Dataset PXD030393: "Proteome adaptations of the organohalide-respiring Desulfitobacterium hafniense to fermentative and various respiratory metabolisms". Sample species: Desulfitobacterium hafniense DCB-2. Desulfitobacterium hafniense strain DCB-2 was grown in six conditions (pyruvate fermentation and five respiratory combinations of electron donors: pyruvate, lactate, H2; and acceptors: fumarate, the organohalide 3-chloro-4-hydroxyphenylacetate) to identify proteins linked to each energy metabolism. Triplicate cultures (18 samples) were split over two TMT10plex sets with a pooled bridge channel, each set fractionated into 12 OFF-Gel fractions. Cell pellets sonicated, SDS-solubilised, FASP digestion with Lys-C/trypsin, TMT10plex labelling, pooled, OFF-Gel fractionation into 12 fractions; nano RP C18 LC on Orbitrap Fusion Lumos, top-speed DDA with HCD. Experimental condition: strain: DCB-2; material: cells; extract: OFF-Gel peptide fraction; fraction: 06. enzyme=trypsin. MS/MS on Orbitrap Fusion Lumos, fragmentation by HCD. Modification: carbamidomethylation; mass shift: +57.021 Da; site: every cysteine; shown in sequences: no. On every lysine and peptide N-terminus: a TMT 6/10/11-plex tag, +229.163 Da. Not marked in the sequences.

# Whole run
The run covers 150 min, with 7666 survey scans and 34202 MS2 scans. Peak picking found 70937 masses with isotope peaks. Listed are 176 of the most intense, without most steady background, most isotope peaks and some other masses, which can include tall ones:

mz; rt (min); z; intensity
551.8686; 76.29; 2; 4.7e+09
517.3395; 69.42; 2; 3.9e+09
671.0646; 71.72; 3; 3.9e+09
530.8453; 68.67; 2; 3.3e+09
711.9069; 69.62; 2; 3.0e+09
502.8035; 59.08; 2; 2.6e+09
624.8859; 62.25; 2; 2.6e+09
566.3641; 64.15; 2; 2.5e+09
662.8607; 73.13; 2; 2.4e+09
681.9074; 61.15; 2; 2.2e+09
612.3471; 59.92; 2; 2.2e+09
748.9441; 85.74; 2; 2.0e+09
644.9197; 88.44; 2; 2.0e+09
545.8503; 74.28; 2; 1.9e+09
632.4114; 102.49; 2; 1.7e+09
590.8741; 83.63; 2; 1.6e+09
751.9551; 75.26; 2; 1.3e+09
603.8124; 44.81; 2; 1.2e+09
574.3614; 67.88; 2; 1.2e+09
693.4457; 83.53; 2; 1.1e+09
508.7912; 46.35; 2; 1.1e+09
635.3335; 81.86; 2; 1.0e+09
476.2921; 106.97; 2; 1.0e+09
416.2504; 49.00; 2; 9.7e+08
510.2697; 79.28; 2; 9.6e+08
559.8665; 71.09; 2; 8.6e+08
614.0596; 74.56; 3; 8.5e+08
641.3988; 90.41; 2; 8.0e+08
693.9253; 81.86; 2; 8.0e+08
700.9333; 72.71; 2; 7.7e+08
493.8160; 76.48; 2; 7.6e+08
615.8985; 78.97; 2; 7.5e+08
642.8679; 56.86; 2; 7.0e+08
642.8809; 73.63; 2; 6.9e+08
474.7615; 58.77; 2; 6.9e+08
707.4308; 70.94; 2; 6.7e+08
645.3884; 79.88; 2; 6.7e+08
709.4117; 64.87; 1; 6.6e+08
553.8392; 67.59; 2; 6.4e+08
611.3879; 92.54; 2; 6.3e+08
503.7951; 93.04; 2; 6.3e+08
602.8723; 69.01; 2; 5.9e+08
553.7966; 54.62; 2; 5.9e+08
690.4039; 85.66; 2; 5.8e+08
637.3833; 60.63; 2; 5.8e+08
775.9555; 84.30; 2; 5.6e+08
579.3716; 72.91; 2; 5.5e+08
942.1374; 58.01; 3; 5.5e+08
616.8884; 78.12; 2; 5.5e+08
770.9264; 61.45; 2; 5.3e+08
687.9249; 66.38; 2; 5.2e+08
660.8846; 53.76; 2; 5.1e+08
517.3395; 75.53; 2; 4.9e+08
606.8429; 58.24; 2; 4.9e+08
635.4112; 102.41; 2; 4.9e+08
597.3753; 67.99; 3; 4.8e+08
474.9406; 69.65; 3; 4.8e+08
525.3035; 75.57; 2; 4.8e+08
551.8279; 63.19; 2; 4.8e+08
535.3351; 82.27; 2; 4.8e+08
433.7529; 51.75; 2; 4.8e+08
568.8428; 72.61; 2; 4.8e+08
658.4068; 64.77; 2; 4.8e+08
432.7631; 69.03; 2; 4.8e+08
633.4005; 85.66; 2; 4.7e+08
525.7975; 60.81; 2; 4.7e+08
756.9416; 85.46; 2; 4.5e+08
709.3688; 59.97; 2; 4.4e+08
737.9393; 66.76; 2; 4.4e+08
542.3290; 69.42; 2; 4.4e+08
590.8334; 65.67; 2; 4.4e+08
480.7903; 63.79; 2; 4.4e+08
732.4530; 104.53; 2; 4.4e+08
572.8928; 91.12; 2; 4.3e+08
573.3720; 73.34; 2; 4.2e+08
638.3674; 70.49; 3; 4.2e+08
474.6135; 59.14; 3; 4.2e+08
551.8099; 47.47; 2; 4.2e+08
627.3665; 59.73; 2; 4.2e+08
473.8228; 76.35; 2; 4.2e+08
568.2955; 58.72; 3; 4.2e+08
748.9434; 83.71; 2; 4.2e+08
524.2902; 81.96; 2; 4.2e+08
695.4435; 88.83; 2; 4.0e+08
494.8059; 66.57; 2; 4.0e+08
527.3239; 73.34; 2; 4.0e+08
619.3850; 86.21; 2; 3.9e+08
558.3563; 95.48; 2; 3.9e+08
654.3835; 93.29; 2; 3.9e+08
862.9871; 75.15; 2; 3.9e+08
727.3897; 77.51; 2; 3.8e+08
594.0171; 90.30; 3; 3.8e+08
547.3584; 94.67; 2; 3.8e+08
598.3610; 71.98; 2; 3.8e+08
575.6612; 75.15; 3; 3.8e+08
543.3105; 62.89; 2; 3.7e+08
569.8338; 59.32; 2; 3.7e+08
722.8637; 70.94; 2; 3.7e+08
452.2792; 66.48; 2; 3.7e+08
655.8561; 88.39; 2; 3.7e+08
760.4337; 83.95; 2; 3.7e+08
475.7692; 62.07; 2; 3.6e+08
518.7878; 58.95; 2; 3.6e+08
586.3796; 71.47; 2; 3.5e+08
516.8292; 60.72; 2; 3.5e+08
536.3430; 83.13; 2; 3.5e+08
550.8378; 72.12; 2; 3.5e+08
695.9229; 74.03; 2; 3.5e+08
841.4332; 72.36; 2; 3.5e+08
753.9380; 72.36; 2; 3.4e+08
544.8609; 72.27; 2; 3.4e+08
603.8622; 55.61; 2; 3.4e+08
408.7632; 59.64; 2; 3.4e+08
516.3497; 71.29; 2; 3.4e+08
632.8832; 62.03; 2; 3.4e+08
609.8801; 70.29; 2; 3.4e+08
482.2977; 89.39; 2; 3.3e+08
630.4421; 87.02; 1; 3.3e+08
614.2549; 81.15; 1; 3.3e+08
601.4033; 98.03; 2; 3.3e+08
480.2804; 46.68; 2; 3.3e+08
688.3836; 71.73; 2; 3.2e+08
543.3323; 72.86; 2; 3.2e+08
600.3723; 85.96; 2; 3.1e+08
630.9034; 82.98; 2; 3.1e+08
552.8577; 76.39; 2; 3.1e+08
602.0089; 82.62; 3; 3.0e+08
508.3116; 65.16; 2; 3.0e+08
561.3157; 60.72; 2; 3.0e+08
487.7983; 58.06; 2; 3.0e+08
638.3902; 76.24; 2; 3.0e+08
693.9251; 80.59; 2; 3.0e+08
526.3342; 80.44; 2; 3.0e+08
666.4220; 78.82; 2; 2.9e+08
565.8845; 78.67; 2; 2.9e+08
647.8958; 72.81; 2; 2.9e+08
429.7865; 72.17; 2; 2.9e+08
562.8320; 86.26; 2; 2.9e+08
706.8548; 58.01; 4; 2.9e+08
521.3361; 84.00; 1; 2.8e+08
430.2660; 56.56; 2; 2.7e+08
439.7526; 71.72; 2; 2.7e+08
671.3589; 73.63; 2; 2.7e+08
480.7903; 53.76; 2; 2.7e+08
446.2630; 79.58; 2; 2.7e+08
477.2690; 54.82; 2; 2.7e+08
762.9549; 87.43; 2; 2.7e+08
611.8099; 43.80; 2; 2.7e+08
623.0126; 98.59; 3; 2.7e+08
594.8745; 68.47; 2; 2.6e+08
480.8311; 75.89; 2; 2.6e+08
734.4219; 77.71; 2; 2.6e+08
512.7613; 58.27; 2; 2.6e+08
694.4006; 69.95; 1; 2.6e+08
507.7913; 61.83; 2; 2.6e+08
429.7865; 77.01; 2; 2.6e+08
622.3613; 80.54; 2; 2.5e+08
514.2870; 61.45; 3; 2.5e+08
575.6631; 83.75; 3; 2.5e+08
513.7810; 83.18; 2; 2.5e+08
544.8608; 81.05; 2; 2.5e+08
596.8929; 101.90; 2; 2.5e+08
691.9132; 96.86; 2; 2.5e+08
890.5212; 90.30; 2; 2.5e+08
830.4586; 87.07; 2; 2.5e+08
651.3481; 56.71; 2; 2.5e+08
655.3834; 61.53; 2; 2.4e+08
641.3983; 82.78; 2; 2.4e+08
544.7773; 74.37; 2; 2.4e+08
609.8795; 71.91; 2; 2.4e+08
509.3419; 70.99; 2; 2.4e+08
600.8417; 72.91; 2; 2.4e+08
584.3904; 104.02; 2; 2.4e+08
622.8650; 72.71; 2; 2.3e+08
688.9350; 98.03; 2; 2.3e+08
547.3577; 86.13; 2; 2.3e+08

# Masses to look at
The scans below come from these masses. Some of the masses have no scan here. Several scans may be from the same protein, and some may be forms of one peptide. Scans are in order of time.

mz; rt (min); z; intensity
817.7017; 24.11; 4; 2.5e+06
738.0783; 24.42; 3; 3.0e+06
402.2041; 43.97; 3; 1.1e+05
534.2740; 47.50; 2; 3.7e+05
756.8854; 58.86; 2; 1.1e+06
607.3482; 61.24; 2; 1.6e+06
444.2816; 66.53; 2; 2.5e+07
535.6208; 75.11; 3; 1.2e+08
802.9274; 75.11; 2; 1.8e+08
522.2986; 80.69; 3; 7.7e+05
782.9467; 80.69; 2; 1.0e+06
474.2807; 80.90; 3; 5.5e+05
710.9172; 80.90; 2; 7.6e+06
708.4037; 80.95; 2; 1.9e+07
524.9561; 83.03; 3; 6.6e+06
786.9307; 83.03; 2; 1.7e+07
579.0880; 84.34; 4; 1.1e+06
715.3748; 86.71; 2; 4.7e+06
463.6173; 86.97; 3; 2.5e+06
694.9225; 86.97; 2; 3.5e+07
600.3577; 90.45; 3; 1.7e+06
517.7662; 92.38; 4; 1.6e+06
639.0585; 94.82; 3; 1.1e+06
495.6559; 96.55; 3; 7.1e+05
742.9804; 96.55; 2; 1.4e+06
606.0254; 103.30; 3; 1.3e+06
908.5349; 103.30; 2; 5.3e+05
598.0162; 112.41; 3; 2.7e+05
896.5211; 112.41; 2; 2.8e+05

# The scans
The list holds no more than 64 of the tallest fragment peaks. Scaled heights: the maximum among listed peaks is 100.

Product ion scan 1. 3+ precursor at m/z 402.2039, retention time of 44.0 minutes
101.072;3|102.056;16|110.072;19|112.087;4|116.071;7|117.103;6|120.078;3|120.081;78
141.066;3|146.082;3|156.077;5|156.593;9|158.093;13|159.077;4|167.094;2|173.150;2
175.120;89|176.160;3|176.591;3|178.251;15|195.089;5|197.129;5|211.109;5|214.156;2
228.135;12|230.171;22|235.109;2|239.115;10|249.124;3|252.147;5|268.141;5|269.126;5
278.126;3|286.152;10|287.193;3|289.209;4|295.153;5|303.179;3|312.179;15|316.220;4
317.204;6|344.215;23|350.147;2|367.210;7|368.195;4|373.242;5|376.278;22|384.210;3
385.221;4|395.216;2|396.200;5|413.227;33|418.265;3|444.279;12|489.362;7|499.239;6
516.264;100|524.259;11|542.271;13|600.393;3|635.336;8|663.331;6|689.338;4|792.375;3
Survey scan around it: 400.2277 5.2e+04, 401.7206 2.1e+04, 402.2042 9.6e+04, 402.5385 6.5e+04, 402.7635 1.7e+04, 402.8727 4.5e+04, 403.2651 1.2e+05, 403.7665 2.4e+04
Top candidate: NGDFETHR
Match probability: 99%
Protein: Carbonic anhydrase (Dhaf_2660, B8FW74)
Peaks accounted for: Imm-E = 102.056; Imm-H = 110.072; Imm-R-NH3 = 112.087; Imm-F = 120.081; y2(2+) = 156.593; y1-NH3 = 158.093; y1 = 175.120; tag ion = 230.171; int(TH) = 239.115; y2-NH3 = 295.153; y2 = 312.179; a1 = 316.220; b1 = 344.215; a2 = 373.242; b2-NH3 = 384.210; y3-H2O = 395.216; prec-H2O(3+) = 396.200; y3 = 413.227; b3-NH3 = 499.239; b3 = 516.264; y4-H2O = 524.259; y4 = 542.271; a4 = 635.336; b4 = 663.331; y5 = 689.338; b5 = 792.375

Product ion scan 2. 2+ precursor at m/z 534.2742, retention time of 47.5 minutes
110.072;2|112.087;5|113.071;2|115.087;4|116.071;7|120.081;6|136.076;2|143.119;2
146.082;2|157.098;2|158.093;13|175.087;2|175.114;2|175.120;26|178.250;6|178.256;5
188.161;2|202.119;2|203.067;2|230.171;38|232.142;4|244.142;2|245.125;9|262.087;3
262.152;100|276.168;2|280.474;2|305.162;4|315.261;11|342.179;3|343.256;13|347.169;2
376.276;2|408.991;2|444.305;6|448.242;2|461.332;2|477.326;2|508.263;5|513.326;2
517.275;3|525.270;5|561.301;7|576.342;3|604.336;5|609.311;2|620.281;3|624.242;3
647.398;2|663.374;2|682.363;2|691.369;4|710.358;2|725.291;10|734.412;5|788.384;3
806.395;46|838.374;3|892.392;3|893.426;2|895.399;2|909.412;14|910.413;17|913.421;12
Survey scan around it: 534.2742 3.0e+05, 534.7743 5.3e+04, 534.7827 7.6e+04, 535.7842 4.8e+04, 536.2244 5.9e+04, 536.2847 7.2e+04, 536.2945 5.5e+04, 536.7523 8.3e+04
Top candidate: ITCSDSR
Match probability: 98%
Protein: Carbonic anhydrase (Dhaf_2660, B8FW74)
Peaks accounted for: Imm-R-NH3 = 112.087; y1-NH3 = 158.093; y1 = 175.120; int(SD) = 203.067; tag ion = 230.171; y2-H2O = 244.142; y2-NH3 = 245.125; int(TC) = 262.087; y2 = 262.152; a1 = 315.261; b1 = 343.256; b2 = 444.305; prec-H2O(2+) = 525.270; a3 = 576.342; b3 = 604.336; y5 = 624.242; a4 = 663.374; b4 = 691.369; y6 = 725.291; b5-H2O = 788.384; b5 = 806.395; b6 = 893.426

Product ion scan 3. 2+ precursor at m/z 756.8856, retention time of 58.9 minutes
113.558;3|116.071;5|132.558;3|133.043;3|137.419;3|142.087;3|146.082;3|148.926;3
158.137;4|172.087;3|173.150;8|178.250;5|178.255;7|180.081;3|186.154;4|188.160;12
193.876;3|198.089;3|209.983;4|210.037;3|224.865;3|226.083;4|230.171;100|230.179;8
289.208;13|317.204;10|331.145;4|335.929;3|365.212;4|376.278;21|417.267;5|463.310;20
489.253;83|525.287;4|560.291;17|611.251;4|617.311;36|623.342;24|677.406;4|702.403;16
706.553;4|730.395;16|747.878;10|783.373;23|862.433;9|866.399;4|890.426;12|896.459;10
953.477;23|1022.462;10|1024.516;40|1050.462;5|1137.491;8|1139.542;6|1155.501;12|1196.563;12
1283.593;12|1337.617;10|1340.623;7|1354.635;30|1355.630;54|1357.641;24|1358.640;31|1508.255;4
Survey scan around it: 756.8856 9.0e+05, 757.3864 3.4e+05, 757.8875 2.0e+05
Top candidate: SGDAGLCCSK
Match probability: 99%
Protein: MazG nucleotide pyrophosphohydrolase (Dhaf_4426, B8FVM9)
Peaks accounted for: Imm-C(cam) = 133.043; tag ion = 230.171; a1 = 289.208; b1 = 317.204; int(GLC) = 331.145; y1 = 376.278; y2 = 463.310; b3 = 489.253; b4 = 560.291; b5 = 617.311; y3 = 623.342; a6 = 702.403; b6 = 730.395; prec-H2O(2+) = 747.878; y4 = 783.373; a7 = 862.433; b7 = 890.426; y5 = 896.459; y6 = 953.477; a8 = 1022.462; y7 = 1024.516; b8 = 1050.462; b9 = 1137.491; y8 = 1139.542; y9 = 1196.563

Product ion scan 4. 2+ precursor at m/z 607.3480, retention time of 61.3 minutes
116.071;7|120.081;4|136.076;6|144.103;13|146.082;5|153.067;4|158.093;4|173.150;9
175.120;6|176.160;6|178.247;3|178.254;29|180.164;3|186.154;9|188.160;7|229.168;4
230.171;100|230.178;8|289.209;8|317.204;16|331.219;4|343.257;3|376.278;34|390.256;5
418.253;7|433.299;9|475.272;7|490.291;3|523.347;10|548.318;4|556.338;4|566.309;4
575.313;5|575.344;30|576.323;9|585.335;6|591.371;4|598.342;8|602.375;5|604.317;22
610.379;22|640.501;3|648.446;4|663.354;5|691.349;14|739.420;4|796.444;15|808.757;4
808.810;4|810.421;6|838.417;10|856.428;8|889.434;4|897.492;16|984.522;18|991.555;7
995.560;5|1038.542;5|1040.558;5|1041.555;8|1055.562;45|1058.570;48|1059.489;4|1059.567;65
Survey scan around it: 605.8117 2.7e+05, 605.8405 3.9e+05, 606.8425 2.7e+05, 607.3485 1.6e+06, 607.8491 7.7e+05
Top candidate: STGESFK
Match probability: 99%
Protein: Methyl-accepting chemotaxis sensory transducer (Dhaf_3136, B8G098)
Peaks accounted for: Imm-F = 120.081; tag ion = 230.171; a1 = 289.209; b1 = 317.204; y1 = 376.278; a2 = 390.256; b2 = 418.253; b3 = 475.272; y2 = 523.347; a4 = 576.323; prec-H2O(2+) = 598.342; b4 = 604.317; y3 = 610.379; a5 = 663.354; b5 = 691.349; y4 = 739.420; y5 = 796.444; a6 = 810.421; b6 = 838.417; y6 = 897.492

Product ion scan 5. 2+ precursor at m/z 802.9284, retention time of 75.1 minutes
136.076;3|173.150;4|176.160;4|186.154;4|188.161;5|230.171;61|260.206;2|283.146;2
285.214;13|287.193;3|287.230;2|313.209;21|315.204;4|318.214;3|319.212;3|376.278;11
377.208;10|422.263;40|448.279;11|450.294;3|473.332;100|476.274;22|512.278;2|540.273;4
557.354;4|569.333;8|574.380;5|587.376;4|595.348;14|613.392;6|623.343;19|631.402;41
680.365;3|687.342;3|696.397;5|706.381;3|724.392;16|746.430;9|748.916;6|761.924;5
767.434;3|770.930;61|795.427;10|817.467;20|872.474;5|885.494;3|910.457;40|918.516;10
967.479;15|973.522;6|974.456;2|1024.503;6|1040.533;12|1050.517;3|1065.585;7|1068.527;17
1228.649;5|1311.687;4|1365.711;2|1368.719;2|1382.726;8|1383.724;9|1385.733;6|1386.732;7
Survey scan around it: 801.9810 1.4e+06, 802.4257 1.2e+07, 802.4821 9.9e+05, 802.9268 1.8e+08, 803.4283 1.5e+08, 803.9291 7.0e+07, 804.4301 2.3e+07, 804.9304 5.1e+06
Top candidate: M[Oxidation]YFTADGTPK
Match probability: 99%
Protein: Electron-transferring-flavoprotein dehydrogenase (Dhaf_2774, B8FX79)
Peaks accounted for: Imm-Y = 136.076; tag ion = 230.171; y1 = 376.278; b1 = 377.208; y2 = 473.332; b2-CH4SO = 476.274; a2 = 512.278; b2 = 540.273; y3-NH3 = 557.354; y3 = 574.380; y4-H2O = 613.392; b3-CH4SO = 623.343; y4 = 631.402; b3 = 687.342; b4-CH4SO = 724.392; y5 = 746.430; prec-CH4SO(2+) = 770.930; b5-CH4SO = 795.427; y6 = 817.467; b6-CH4SO = 910.457; y7 = 918.516; b7-CH4SO = 967.479; b6 = 974.456; y8 = 1065.585; b8-CH4SO = 1068.527; y9 = 1228.649

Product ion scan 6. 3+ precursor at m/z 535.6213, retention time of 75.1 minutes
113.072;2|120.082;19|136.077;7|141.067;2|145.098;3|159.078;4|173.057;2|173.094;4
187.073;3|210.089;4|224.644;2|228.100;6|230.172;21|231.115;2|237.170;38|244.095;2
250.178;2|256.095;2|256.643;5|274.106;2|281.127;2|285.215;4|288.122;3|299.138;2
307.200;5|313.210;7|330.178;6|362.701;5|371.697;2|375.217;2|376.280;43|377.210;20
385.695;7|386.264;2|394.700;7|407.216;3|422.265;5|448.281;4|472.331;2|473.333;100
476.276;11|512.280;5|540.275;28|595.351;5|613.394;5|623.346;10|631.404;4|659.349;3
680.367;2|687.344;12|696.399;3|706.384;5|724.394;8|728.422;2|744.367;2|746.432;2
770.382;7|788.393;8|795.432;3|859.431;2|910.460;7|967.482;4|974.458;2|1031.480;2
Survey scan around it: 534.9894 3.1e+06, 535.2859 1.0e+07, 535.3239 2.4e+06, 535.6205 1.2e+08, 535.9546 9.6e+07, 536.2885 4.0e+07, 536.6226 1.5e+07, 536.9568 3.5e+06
Same neutral mass as scan 5, in a different charge state and at about the same time. Recurring here: scan 5's b1, b2, b3, b6, y1, y2, y4 and y5.
Top candidate: M[Oxidation]YFTADGTPK
Match probability: 99%
Protein: Electron-transferring-flavoprotein dehydrogenase (Dhaf_2774, B8FX79)
Peaks accounted for: Imm-F = 120.082; Imm-Y = 136.077; int(GT-H2O) = 141.067; int(TA-CO) = 145.098; int(GT) = 159.078; int(DG) = 173.057; int(TA) = 173.094; int(AD) = 187.073; tag ion = 230.172; y2(2+) = 237.170; int(ADG) = 244.095; int(DGT-H2O) = 256.095; int(DGT) = 274.106; int(TAD) = 288.122; y4-H2O(2+) = 307.200; y1 = 376.280; b1 = 377.210; y2 = 473.333; b2-CH4SO = 476.276; a2 = 512.280; b2 = 540.275; y4-H2O = 613.394; b3-CH4SO = 623.346; y4 = 631.404; a3 = 659.349; b3 = 687.344; b4-CH4SO = 724.394; y5-H2O = 728.422; y5 = 746.432; b4-H2O = 770.382; b4 = 788.393; b5-CH4SO = 795.432; b5 = 859.431; b6-CH4SO = 910.460; b7-CH4SO = 967.482; b6 = 974.458; b7 = 1031.480

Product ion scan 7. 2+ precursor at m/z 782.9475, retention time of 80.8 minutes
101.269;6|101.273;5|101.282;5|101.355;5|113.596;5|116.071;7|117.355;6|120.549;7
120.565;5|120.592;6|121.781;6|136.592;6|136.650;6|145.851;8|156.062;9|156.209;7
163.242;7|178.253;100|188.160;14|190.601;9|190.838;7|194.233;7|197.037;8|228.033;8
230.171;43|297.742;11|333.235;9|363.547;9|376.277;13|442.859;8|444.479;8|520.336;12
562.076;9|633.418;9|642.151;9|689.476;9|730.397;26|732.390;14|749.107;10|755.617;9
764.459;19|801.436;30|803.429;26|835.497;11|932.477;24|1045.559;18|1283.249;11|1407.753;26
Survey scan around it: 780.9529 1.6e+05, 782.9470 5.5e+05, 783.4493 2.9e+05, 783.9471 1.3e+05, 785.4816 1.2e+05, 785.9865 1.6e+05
Top candidate: EGSNLAMISGK
Match probability: 98%
Protein: Electron-transferring-flavoprotein dehydrogenase (Dhaf_2774, B8FX79)
Peaks accounted for: tag ion = 230.171; y1 = 376.277; y3 = 520.336; y4 = 633.418; b5 = 730.397; y5 = 764.459; b6 = 801.436; y6 = 835.497; b7 = 932.477; b8 = 1045.559

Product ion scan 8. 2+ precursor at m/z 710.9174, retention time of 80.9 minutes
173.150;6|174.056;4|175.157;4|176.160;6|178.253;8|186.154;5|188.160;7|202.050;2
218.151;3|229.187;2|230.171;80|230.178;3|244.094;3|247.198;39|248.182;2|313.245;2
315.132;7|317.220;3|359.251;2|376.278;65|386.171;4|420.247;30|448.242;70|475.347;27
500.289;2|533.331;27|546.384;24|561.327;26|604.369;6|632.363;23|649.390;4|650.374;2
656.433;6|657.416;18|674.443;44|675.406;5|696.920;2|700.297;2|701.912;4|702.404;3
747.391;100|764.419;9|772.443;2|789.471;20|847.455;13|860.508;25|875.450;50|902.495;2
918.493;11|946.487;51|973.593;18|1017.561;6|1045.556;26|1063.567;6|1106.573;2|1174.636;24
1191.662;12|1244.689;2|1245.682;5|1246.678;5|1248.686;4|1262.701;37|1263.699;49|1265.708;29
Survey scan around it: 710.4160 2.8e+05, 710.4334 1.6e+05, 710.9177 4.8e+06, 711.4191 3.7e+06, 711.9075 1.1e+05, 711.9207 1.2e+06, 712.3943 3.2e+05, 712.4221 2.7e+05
Top candidate: W[Dioxidation]LADQAVK
Match probability: 90%
Protein: Electron-transferring-flavoprotein dehydrogenase (Dhaf_2774, B8FX79)
Peaks accounted for: tag ion = 230.171; int(DQ) = 244.094; int(ADQ) = 315.132; y1-NH3 = 359.251; y1 = 376.278; int(ADQA) = 386.171; a1 = 420.247; b1 = 448.242; y2 = 475.347; a2 = 533.331; y3 = 546.384; b2 = 561.327; a3 = 604.369; b3 = 632.363; y4-H2O = 656.433; y4-NH3 = 657.416; y4 = 674.443; prec-H2O(2+) = 701.912; prec-NH3(2+) = 702.404; b4 = 747.391; y5-NH3 = 772.443; y5 = 789.471; a5 = 847.455; y6 = 860.508; b5 = 875.450; a6 = 918.493; b6 = 946.487; y7 = 973.593; a7 = 1017.561; b7 = 1045.556

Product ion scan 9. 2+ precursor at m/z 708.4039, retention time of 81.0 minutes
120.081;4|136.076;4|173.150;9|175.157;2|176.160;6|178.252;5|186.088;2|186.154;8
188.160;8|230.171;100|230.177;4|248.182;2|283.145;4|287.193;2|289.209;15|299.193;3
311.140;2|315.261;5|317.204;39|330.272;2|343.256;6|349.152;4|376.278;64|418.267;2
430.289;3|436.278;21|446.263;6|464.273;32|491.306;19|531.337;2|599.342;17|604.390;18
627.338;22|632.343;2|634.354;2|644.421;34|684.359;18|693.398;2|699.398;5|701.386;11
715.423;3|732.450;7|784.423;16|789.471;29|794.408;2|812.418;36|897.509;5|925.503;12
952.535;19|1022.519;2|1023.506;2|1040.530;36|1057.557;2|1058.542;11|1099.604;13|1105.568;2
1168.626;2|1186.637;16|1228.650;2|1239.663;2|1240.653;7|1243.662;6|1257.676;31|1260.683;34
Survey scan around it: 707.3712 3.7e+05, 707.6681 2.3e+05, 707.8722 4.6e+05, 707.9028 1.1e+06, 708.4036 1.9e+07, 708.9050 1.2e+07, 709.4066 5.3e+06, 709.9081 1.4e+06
Top candidate: SFYGQLDK
Match probability: 99%
Protein: Methyl-accepting chemotaxis sensory transducer (Dhaf_3136, B8G098)
Peaks accounted for: Imm-F = 120.081; Imm-Y = 136.076; int(GQ) = 186.088; tag ion = 230.171; int(FY-CO) = 283.145; a1 = 289.209; int(FY) = 311.140; b1 = 317.204; int(YGQ) = 349.152; y1 = 376.278; a2 = 436.278; b2-H2O = 446.263; b2 = 464.273; y2 = 491.306; a3 = 599.342; y3 = 604.390; b3 = 627.338; b4 = 684.359; prec-H2O(2+) = 699.398; y4-NH3 = 715.423; y4 = 732.450; a5 = 784.423; y5 = 789.471; b5-H2O = 794.408; b5 = 812.418; a6 = 897.509; b6 = 925.503; y6 = 952.535; b7-H2O = 1022.519; b7-NH3 = 1023.506; b7 = 1040.530; y7 = 1099.604

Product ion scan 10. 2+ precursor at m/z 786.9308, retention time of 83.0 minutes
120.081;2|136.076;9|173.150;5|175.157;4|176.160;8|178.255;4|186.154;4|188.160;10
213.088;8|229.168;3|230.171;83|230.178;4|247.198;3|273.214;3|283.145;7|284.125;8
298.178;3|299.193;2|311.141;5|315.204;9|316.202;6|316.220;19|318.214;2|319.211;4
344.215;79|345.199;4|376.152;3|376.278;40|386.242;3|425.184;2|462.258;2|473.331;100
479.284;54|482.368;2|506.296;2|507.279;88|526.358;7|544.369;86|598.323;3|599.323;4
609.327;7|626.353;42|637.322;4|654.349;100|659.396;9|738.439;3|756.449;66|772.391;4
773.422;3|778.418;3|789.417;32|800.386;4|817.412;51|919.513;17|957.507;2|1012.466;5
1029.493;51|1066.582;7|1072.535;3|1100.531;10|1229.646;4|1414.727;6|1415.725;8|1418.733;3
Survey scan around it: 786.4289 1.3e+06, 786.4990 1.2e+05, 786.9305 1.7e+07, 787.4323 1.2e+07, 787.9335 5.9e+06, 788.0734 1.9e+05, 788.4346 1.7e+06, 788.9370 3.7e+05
Top candidate: NYFYPDAPK
Match probability: 99%
Protein: Aspartyl/glutamyl-tRNA(Asn/Gln) amidotransferase subunit B (gatB, B8FP47)
Peaks accounted for: Imm-F = 120.081; Imm-Y = 136.076; int(PD) = 213.088; tag ion = 230.171; int(YF-CO) = 283.145; int(PDA) = 284.125; int(YF) = 311.141; a1 = 316.220; b1 = 344.215; int(YPD) = 376.152; y1 = 376.278; y2 = 473.331; a2 = 479.284; b2 = 507.279; y3-H2O = 526.358; y3 = 544.369; a3 = 626.353; b3-NH3 = 637.322; b3 = 654.349; y4 = 659.396; y5-H2O = 738.439; y5 = 756.449; prec-NH3(2+) = 778.418; a4 = 789.417; b4-NH3 = 800.386; b4 = 817.412; y6 = 919.513; b6-NH3 = 1012.466; b6 = 1029.493; y7 = 1066.582; a7 = 1072.535; b7 = 1100.531; y8 = 1229.646

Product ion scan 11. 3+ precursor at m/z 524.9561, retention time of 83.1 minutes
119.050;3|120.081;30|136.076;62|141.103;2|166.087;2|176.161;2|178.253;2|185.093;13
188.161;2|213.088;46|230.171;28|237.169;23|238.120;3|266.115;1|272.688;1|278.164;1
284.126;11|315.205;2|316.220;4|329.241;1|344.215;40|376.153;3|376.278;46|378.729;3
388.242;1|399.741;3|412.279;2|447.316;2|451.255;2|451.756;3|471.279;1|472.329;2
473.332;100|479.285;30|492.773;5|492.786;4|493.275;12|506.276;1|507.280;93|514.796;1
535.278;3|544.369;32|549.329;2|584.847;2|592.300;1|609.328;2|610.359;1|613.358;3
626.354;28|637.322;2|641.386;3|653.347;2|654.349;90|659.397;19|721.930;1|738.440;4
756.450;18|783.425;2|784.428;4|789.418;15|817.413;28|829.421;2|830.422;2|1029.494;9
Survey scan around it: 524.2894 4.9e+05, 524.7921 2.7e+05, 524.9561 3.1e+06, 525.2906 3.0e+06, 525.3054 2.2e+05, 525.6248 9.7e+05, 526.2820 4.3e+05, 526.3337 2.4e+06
The same neutral mass as scan 10, in a different charge state and at about the same time. Shared peaks include scan 10's b3, b4, b6, y1, y2, y3, y4 and y5.
Top candidate: NYFYPDAPK
Match probability: 99%
Protein: Aspartyl/glutamyl-tRNA(Asn/Gln) amidotransferase subunit B (gatB, B8FP47)
Peaks accounted for: Imm-F = 120.081; Imm-Y = 136.076; int(PD-CO) = 185.093; int(PD) = 213.088; tag ion = 230.171; y2(2+) = 237.169; y3(2+) = 272.688; int(PDA) = 284.126; a1 = 316.220; b1 = 344.215; int(YPD) = 376.153; y1 = 376.278; y5(2+) = 378.729; y6-H2O(2+) = 451.255; y6-H2O(2+) M+1 = 451.756; y2 = 473.332; a2 = 479.285; b2 = 507.280; y3 = 544.369; a3 = 626.354; b3-NH3 = 637.322; y4-H2O = 641.386; b3 = 654.349; y4 = 659.397; y5-H2O = 738.440; y5 = 756.450; a4 = 789.418; b4 = 817.413; b6 = 1029.494

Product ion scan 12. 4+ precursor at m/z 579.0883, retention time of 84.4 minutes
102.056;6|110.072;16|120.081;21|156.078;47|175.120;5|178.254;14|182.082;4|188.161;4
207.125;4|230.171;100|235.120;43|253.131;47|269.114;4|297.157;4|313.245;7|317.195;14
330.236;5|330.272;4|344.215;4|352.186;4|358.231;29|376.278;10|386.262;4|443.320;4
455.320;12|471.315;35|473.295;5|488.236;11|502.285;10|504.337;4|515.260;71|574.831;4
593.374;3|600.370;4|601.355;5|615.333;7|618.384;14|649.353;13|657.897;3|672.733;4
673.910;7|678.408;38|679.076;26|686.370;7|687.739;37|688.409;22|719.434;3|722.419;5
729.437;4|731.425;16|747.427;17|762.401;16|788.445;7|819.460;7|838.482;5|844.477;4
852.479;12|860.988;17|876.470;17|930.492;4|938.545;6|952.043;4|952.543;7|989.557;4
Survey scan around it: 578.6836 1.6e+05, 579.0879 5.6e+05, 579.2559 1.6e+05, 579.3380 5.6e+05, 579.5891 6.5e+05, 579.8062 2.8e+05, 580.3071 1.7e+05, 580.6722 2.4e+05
Top candidate: QLFEELKDNQKPH
Match probability: 99%
Protein: Carbonic anhydrase (Dhaf_2660, B8FW74)
Peaks accounted for: Imm-E = 102.056; Imm-H = 110.072; Imm-F = 120.081; y1 = 156.078; tag ion = 230.171; y2-H2O = 235.120; y2 = 253.131; a1 = 330.236; b1 = 358.231; a2 = 443.320; b2 = 471.315; prec-NH3(4+) = 574.831; b3-H2O = 600.370; b3-NH3 = 601.355; b3 = 618.384; b7(2+) = 673.910; b11(3+) = 687.739; y8(2+) = 719.434; b8-H2O(2+) = 722.419; int(EELK) = 729.437; b8(2+) = 731.425; b4 = 747.427; b9(2+) = 788.445; b5 = 876.470; b6 = 989.557

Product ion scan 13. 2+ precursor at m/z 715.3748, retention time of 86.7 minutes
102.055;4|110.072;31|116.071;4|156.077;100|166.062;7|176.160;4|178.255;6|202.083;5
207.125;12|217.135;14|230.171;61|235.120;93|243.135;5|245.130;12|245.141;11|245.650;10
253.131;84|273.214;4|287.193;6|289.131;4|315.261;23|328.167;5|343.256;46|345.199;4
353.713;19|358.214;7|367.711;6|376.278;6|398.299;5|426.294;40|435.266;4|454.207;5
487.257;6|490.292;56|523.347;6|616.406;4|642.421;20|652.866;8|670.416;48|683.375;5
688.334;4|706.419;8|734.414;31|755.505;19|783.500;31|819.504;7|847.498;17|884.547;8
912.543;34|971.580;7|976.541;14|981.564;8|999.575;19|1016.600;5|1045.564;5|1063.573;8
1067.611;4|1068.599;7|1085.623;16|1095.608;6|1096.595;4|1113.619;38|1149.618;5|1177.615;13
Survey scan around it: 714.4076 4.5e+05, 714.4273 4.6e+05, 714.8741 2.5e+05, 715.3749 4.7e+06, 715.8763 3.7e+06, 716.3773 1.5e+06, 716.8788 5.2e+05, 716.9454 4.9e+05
Top candidate: LM[Oxidation]PFIESNPH
Match probability: 99%
Protein: Electron-transferring-flavoprotein dehydrogenase (Dhaf_2774, B8FX79)
Peaks accounted for: Imm-E = 102.055; Imm-H = 110.072; y1 = 156.077; tag ion = 230.171; y2-H2O = 235.120; y2 = 253.131; a1 = 315.261; b1 = 343.256; int(PFI) = 358.214; b2-CH4SO = 426.294; y4 = 454.207; int(PFIE) = 487.257; b2 = 490.292; b3-CH4SO = 523.347; b4-CH4SO = 670.416; prec-CH4SO(2+) = 683.375; int(PFIESN) = 688.334; a4 = 706.419; b4 = 734.414; b5-CH4SO = 783.500; a5 = 819.504; b5 = 847.498; b6-CH4SO = 912.543; b6 = 976.541; b7-CH4SO = 999.575; b7-H2O = 1045.564; b7 = 1063.573; b8-CH4SO = 1113.619; a8 = 1149.618; b8 = 1177.615

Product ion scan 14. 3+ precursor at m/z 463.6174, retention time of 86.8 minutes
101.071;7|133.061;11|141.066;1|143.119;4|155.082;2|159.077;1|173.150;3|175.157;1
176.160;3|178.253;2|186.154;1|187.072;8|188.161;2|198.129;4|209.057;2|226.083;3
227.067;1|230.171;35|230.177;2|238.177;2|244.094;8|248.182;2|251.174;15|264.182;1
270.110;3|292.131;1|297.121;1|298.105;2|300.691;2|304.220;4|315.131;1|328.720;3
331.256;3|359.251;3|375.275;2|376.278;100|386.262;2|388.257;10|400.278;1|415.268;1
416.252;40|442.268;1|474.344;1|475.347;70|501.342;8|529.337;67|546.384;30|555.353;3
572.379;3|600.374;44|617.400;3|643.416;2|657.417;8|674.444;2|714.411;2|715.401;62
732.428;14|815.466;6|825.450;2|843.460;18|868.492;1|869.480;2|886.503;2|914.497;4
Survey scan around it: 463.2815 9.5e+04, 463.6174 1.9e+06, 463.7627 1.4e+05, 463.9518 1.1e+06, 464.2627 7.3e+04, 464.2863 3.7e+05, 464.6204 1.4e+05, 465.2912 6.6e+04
Relative to scan 8, the neutral mass is about 31.99 Da lighter. Shared peaks include that scan's y1, y2, y3 and y4. Shifted by that mass: that scan's b1 to 416.252, b2 to 529.337, b3 to 600.374, b4 to 715.401, b5 to 843.460.
Top candidate: WLADQAVK
Match probability: 99%
Protein: Electron-transferring-flavoprotein dehydrogenase (Dhaf_2774, B8FX79)
Peaks accounted for: Imm-Q = 101.071; int(AD-CO) = 159.077; int(AD) = 187.072; tag ion = 230.171; y2(2+) = 238.177; int(DQ) = 244.094; int(ADQ) = 315.131; y1-NH3 = 359.251; y1 = 376.278; a1 = 388.257; b1 = 416.252; y2 = 475.347; a2 = 501.342; b2 = 529.337; y3 = 546.384; a3 = 572.379; b3 = 600.374; y4-NH3 = 657.417; y4 = 674.444; b4 = 715.401; a5 = 815.466; b5-H2O = 825.450; b5 = 843.460; a6 = 886.503; b6 = 914.497

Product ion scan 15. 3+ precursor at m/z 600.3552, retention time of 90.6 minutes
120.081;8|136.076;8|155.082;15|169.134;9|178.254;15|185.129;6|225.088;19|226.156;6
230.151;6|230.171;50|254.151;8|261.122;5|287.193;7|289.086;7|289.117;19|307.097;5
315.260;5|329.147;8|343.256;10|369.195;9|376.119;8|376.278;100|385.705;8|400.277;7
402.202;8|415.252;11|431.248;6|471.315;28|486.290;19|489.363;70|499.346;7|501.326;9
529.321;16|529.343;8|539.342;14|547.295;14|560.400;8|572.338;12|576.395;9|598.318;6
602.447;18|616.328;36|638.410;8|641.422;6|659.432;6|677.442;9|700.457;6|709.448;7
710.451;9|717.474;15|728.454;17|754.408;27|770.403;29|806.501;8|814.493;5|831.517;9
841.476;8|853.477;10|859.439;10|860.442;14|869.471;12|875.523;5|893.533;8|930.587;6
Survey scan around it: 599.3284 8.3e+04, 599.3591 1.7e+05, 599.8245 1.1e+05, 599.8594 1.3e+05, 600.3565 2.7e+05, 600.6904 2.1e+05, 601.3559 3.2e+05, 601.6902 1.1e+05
Top candidate: unknown

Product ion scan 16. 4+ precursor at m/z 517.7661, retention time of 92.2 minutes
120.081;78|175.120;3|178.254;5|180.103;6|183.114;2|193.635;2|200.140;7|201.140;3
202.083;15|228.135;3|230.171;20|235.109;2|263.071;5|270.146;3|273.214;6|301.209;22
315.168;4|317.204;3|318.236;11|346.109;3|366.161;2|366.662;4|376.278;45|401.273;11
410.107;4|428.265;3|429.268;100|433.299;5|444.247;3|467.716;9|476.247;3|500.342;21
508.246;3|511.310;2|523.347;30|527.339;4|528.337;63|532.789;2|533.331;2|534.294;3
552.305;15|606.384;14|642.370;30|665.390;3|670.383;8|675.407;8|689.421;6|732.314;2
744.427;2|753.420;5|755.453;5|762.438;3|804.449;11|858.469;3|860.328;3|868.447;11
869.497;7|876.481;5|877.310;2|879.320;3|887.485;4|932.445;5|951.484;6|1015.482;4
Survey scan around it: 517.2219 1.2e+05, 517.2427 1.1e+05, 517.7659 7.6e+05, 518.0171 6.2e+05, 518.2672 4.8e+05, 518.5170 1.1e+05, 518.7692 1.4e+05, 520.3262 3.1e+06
Top candidate: AQVFSNIMDM[Dioxidation]M[Oxidation]FK
Match probability: 50%
Next best: AQVFSNIM[Oxidation]DMM[Dioxidation]FK [20%]; AQVFSNIM[Oxidation]DM[Dioxidation]MFK [15%]
Protein: Electron-transferring-flavoprotein dehydrogenase (Dhaf_2774, B8FX79)
Peaks accounted for, assuming the first: Imm-F = 120.081; int(QV-CO) = 200.140; int(SN) = 202.083; int(QV) = 228.135; tag ion = 230.171; int(FS) = 235.109; a1 = 273.214; b1 = 301.209; int(SNI) = 315.168; y1 = 376.278; a2 = 401.273; int(MDM[Dioxidation]) = 410.107; b2 = 429.268; a3 = 500.342; b3-NH3 = 511.310; y2 = 523.347; b3 = 528.337; y3-CH4SO = 606.384; y3 = 670.383; b4 = 675.407; b5-H2O = 744.427; b5 = 762.438; b6-H2O = 858.469; b6 = 876.481; y6-CH4SO = 1015.482

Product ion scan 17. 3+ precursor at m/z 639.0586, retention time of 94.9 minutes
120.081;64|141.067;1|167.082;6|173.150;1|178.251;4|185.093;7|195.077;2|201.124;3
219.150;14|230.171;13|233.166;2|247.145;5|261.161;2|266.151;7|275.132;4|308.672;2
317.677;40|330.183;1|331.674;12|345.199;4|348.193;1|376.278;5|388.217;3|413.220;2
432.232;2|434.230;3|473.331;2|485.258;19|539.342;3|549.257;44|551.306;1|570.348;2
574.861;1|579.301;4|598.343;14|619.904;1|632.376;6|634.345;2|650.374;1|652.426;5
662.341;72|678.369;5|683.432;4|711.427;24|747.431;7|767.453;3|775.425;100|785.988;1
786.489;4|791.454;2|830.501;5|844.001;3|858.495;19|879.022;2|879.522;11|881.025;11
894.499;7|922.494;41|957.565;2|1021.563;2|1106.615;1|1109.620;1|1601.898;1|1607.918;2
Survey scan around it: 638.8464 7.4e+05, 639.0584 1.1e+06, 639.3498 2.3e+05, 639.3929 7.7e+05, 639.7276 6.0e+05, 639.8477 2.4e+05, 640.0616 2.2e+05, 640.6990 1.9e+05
Top candidate: DSFVIKDLYK
Match probability: 99%
Protein: Electron-transferring-flavoprotein dehydrogenase (Dhaf_2774, B8FX79)
Peaks accounted for: Imm-F = 120.081; tag ion = 230.171; b1 = 345.199; y1 = 376.278; b2 = 432.232; y2 = 539.342; a3 = 551.306; b6(2+) = 574.861; b3 = 579.301; b7(2+) = 632.376; a4 = 650.374; y3 = 652.426; b4 = 678.369; y4 = 767.453; y9(2+) = 785.988; b5 = 791.454

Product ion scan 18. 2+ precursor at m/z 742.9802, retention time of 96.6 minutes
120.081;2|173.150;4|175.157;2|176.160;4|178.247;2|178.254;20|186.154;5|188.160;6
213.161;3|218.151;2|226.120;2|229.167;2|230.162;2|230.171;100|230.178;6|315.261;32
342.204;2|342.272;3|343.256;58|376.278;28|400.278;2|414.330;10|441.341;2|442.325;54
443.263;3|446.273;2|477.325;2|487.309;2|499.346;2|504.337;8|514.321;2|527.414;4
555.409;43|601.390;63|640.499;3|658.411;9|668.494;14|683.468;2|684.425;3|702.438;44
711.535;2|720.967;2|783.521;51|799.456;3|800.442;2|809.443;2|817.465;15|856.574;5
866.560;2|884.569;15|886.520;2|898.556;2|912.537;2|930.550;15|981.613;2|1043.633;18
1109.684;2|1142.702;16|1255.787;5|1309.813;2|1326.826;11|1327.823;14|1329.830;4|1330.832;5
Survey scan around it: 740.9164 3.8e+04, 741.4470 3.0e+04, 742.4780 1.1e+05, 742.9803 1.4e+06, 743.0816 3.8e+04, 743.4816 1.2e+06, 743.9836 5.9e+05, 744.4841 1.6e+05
Top candidate: IVLLDTPQK
Match probability: 99%
Protein: Glycosyl transferase group 1 (Dhaf_4176, B8FTU2)
Peaks accounted for: int(VL) = 213.161; int(PQ) = 226.120; tag ion = 230.171; a1 = 315.261; int(LLD) = 342.204; b1 = 343.256; y1 = 376.278; a2 = 414.330; b2 = 442.325; y2-NH3 = 487.309; y2 = 504.337; a3 = 527.414; b3 = 555.409; y3 = 601.390; a4 = 640.499; b4 = 668.494; y4-H2O = 684.425; y4 = 702.438; b5 = 783.521; y5-H2O = 799.456; y5-NH3 = 800.442; y5 = 817.465; a6 = 856.574; b6-H2O = 866.560; b6 = 884.569; y6-H2O = 912.537; y6 = 930.550; b7 = 981.613; y7 = 1043.633; b8 = 1109.684; y8 = 1142.702

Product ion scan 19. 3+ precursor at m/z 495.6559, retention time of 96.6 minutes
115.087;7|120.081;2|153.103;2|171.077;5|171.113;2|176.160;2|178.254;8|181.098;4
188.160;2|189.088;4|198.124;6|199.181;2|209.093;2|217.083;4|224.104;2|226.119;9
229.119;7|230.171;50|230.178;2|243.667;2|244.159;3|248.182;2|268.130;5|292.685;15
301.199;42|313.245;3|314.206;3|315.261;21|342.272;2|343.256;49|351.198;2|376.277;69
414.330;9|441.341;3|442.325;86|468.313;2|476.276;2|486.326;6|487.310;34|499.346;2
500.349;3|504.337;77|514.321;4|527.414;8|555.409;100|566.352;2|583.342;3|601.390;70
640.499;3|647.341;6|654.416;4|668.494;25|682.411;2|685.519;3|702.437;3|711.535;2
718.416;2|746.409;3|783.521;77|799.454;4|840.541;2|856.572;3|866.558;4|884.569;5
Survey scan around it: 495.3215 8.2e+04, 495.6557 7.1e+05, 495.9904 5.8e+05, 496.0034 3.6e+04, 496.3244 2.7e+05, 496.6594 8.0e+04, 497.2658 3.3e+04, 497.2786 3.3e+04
The same neutral mass as scan 18, in a different charge state and at about the same time. Recurring here: that scan's b3, b4, b5, b6, y1, y2, y3 and y4.
Top candidate: IVLLDTPQK
Match probability: 99%
Protein: Glycosyl transferase group 1 (Dhaf_4176, B8FTU2)
Peaks accounted for: int(DT-CO) = 189.088; int(PQ-CO) = 198.124; int(DT) = 217.083; int(PQ) = 226.119; int(LD) = 229.119; tag ion = 230.171; y2-NH3(2+) = 244.159; y3-NH3(2+) = 292.685; y3(2+) = 301.199; a1 = 315.261; b1 = 343.256; y1 = 376.277; a2 = 414.330; b2 = 442.325; y2-H2O = 486.326; y2-NH3 = 487.310; y2 = 504.337; a3 = 527.414; b3 = 555.409; y3 = 601.390; a4 = 640.499; b4 = 668.494; y4 = 702.437; b5 = 783.521; y5-H2O = 799.454; a6 = 856.572; b6-H2O = 866.558; b6 = 884.569

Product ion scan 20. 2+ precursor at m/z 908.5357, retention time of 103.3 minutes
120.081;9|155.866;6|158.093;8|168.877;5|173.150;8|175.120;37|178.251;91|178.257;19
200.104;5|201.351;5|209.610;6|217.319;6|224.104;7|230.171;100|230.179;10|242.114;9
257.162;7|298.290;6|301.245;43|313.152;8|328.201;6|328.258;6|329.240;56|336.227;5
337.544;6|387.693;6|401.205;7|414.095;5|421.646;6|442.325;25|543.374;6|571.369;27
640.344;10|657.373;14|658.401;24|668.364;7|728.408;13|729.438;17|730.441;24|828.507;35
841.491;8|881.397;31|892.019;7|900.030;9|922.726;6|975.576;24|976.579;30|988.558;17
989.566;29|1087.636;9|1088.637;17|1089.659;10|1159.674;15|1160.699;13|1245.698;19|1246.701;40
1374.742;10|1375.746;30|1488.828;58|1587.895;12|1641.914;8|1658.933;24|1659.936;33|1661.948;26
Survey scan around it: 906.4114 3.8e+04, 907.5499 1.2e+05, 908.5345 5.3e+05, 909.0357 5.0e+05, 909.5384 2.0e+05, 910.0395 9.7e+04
Top candidate: VLESAVFIAPSGAAVR
Match probability: 99%
Protein: Methyl-accepting chemotaxis sensory transducer (Dhaf_3136, B8G098)
Peaks accounted for: Imm-F = 120.081; y1-NH3 = 158.093; y1 = 175.120; int(GAA) = 200.104; int(PSG-H2O) = 224.104; tag ion = 230.171; int(PSG) = 242.114; y2-NH3 = 257.162; a1 = 301.245; int(APSG) = 313.152; y3-NH3 = 328.201; b1 = 329.240; int(LESA) = 401.205; b2 = 442.325; a3 = 543.374; b3 = 571.369; y7-NH3 = 640.344; y7 = 657.373; b4 = 658.401; y8 = 728.408; b5 = 729.438; b6 = 828.507; y9 = 841.491; prec-NH3(2+) = 900.030; b7 = 975.576; y10 = 988.558; y11 = 1087.636; y13 = 1245.698; y14 = 1374.742

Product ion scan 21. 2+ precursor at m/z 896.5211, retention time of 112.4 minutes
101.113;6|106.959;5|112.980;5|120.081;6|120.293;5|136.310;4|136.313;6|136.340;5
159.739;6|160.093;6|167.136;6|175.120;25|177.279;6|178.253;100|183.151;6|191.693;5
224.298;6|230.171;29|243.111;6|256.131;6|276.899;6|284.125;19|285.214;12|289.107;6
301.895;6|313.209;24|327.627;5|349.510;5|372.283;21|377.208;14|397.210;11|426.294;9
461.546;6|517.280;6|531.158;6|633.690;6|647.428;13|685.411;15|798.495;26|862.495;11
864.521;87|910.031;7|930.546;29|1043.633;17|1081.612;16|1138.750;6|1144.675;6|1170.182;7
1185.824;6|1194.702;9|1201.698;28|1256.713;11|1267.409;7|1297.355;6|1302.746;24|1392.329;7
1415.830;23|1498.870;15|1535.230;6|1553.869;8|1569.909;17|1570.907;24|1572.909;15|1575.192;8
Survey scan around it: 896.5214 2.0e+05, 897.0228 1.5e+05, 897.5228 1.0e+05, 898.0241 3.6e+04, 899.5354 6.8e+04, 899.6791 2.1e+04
Top candidate: M[Oxidation]ITGTLPGELFIVR
Match probability: 99%
Protein: Carbonic anhydrase (Dhaf_2660, B8FW74)
Peaks accounted for: Imm-F = 120.081; y1 = 175.120; tag ion = 230.171; int(PGE) = 284.125; b1 = 377.208; int(LPGE) = 397.210; b2-CH4SO = 426.294; y5 = 647.428; b5-CH4SO = 685.411; b6-CH4SO = 798.495; b6 = 862.495; prec-CH4SO(2+) = 864.521; y8 = 930.546; y9 = 1043.633; b9-CH4SO = 1081.612; y10 = 1144.675; b10-CH4SO = 1194.702; y11 = 1201.698; y12 = 1302.746; y13 = 1415.830

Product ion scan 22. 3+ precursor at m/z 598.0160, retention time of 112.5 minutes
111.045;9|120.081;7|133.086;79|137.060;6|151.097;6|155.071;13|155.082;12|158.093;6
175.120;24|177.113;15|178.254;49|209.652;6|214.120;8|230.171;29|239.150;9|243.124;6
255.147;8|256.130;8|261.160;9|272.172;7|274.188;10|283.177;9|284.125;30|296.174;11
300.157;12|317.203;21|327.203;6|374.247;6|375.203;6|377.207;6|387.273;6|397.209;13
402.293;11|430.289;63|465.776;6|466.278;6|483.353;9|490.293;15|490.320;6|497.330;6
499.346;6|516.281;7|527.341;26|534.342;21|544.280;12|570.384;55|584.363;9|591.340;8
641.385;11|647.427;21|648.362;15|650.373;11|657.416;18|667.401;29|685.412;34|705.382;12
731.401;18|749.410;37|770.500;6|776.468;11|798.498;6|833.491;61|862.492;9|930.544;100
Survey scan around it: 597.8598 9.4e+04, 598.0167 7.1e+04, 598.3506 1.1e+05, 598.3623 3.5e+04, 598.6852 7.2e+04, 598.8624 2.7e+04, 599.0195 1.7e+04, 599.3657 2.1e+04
Same neutral mass as scan 21, in a different charge state and at about the same time. The peaks in common include that scan's b1, b6, y1, y5 and y8.
Top candidate: M[Oxidation]ITGTLPGELFIVR
Match probability: 99%
Protein: Carbonic anhydrase (Dhaf_2660, B8FW74)
Peaks accounted for: Imm-F = 120.081; y1-NH3 = 158.093; y1 = 175.120; tag ion = 230.171; y2 = 274.188; int(PGE) = 284.125; int(GEL) = 300.157; int(LFI) = 374.247; b1 = 377.207; y3 = 387.273; int(LPGE) = 397.209; y8(2+) = 465.776; y8(2+) M+1 = 466.278; b2 = 490.293; b3-CH4SO = 527.341; y4 = 534.342; int(PGELF) = 544.280; b4-CH4SO = 584.363; b3 = 591.340; y5 = 647.427; b4 = 648.362; b5-CH4SO = 685.412; b5-H2O = 731.401; b5 = 749.410; y6 = 776.468; b6-CH4SO = 798.498; y7 = 833.491; b6 = 862.492; y8 = 930.544

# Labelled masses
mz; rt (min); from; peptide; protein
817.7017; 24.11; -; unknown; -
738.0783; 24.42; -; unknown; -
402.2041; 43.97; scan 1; NGDFETHR; Carbonic anhydrase (B8FW74)
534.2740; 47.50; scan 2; ITCSDSR; Carbonic anhydrase (B8FW74)
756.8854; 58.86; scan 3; SGDAGLCCSK; MazG nucleotide pyrophosphohydrolase (B8FVM9)
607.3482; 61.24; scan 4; STGESFK; Methyl-accepting chemotaxis sensory transducer (B8G098)
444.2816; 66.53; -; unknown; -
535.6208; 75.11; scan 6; M[Oxidation]YFTADGTPK; Electron-transferring-flavoprotein dehydrogenase (B8FX79)
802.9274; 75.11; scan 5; M[Oxidation]YFTADGTPK; Electron-transferring-flavoprotein dehydrogenase (B8FX79)
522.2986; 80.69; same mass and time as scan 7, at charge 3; EGSNLAMISGK; Electron-transferring-flavoprotein dehydrogenase (B8FX79)
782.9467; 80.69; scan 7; EGSNLAMISGK; Electron-transferring-flavoprotein dehydrogenase (B8FX79)
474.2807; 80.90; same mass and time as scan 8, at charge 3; W[Dioxidation]LADQAVK; Electron-transferring-flavoprotein dehydrogenase (B8FX79)
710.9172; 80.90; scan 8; W[Dioxidation]LADQAVK; Electron-transferring-flavoprotein dehydrogenase (B8FX79)
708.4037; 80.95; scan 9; SFYGQLDK; Methyl-accepting chemotaxis sensory transducer (B8G098)
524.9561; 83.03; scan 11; NYFYPDAPK; gatB
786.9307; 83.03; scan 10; NYFYPDAPK; gatB
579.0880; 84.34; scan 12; QLFEELKDNQKPH; Carbonic anhydrase (B8FW74)
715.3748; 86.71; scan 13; LM[Oxidation]PFIESNPH; Electron-transferring-flavoprotein dehydrogenase (B8FX79)
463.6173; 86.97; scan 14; WLADQAVK; Electron-transferring-flavoprotein dehydrogenase (B8FX79)
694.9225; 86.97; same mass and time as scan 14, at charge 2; WLADQAVK; Electron-transferring-flavoprotein dehydrogenase (B8FX79)
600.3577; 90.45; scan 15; unknown; -
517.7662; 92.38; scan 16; AQVFSNIMDM[Dioxidation]M[Oxidation]FK (site uncertain); Electron-transferring-flavoprotein dehydrogenase (B8FX79)
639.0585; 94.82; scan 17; DSFVIKDLYK; Electron-transferring-flavoprotein dehydrogenase (B8FX79)
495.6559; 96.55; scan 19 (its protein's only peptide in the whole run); IVLLDTPQK; Glycosyl transferase group 1 (B8FTU2) (rests on one peptide)
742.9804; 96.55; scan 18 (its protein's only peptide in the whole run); IVLLDTPQK; Glycosyl transferase group 1 (B8FTU2) (rests on one peptide)
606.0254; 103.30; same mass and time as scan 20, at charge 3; VLESAVFIAPSGAAVR; Methyl-accepting chemotaxis sensory transducer (B8G098)
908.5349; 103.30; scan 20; VLESAVFIAPSGAAVR; Methyl-accepting chemotaxis sensory transducer (B8G098)
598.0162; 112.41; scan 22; M[Oxidation]ITGTLPGELFIVR; Carbonic anhydrase (B8FW74)
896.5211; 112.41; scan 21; M[Oxidation]ITGTLPGELFIVR; Carbonic anhydrase (B8FW74)

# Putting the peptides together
- Scans 1, 2, 12, 21 and 22: 4 peptides of Carbonic anhydrase (Dhaf_2660, B8FW74). These scans cover residues 15-35, 39-45 and 50-63 of its 213 residues.
- Scans 4, 9 and 20: 3 peptides of Methyl-accepting chemotaxis sensory transducer (Dhaf_3136, B8G098). These scans cover residues 99-114, 584-590 and 619-626 of its 678 residues.
- Scans 5, 6, 7, 8, 13, 14, 16 and 17: 6 peptides of Electron-transferring-flavoprotein dehydrogenase (Dhaf_2774, B8FX79). These scans cover residues 111-118, 313-323, 352-361, 365-374 and 389-411 of its 430 residues.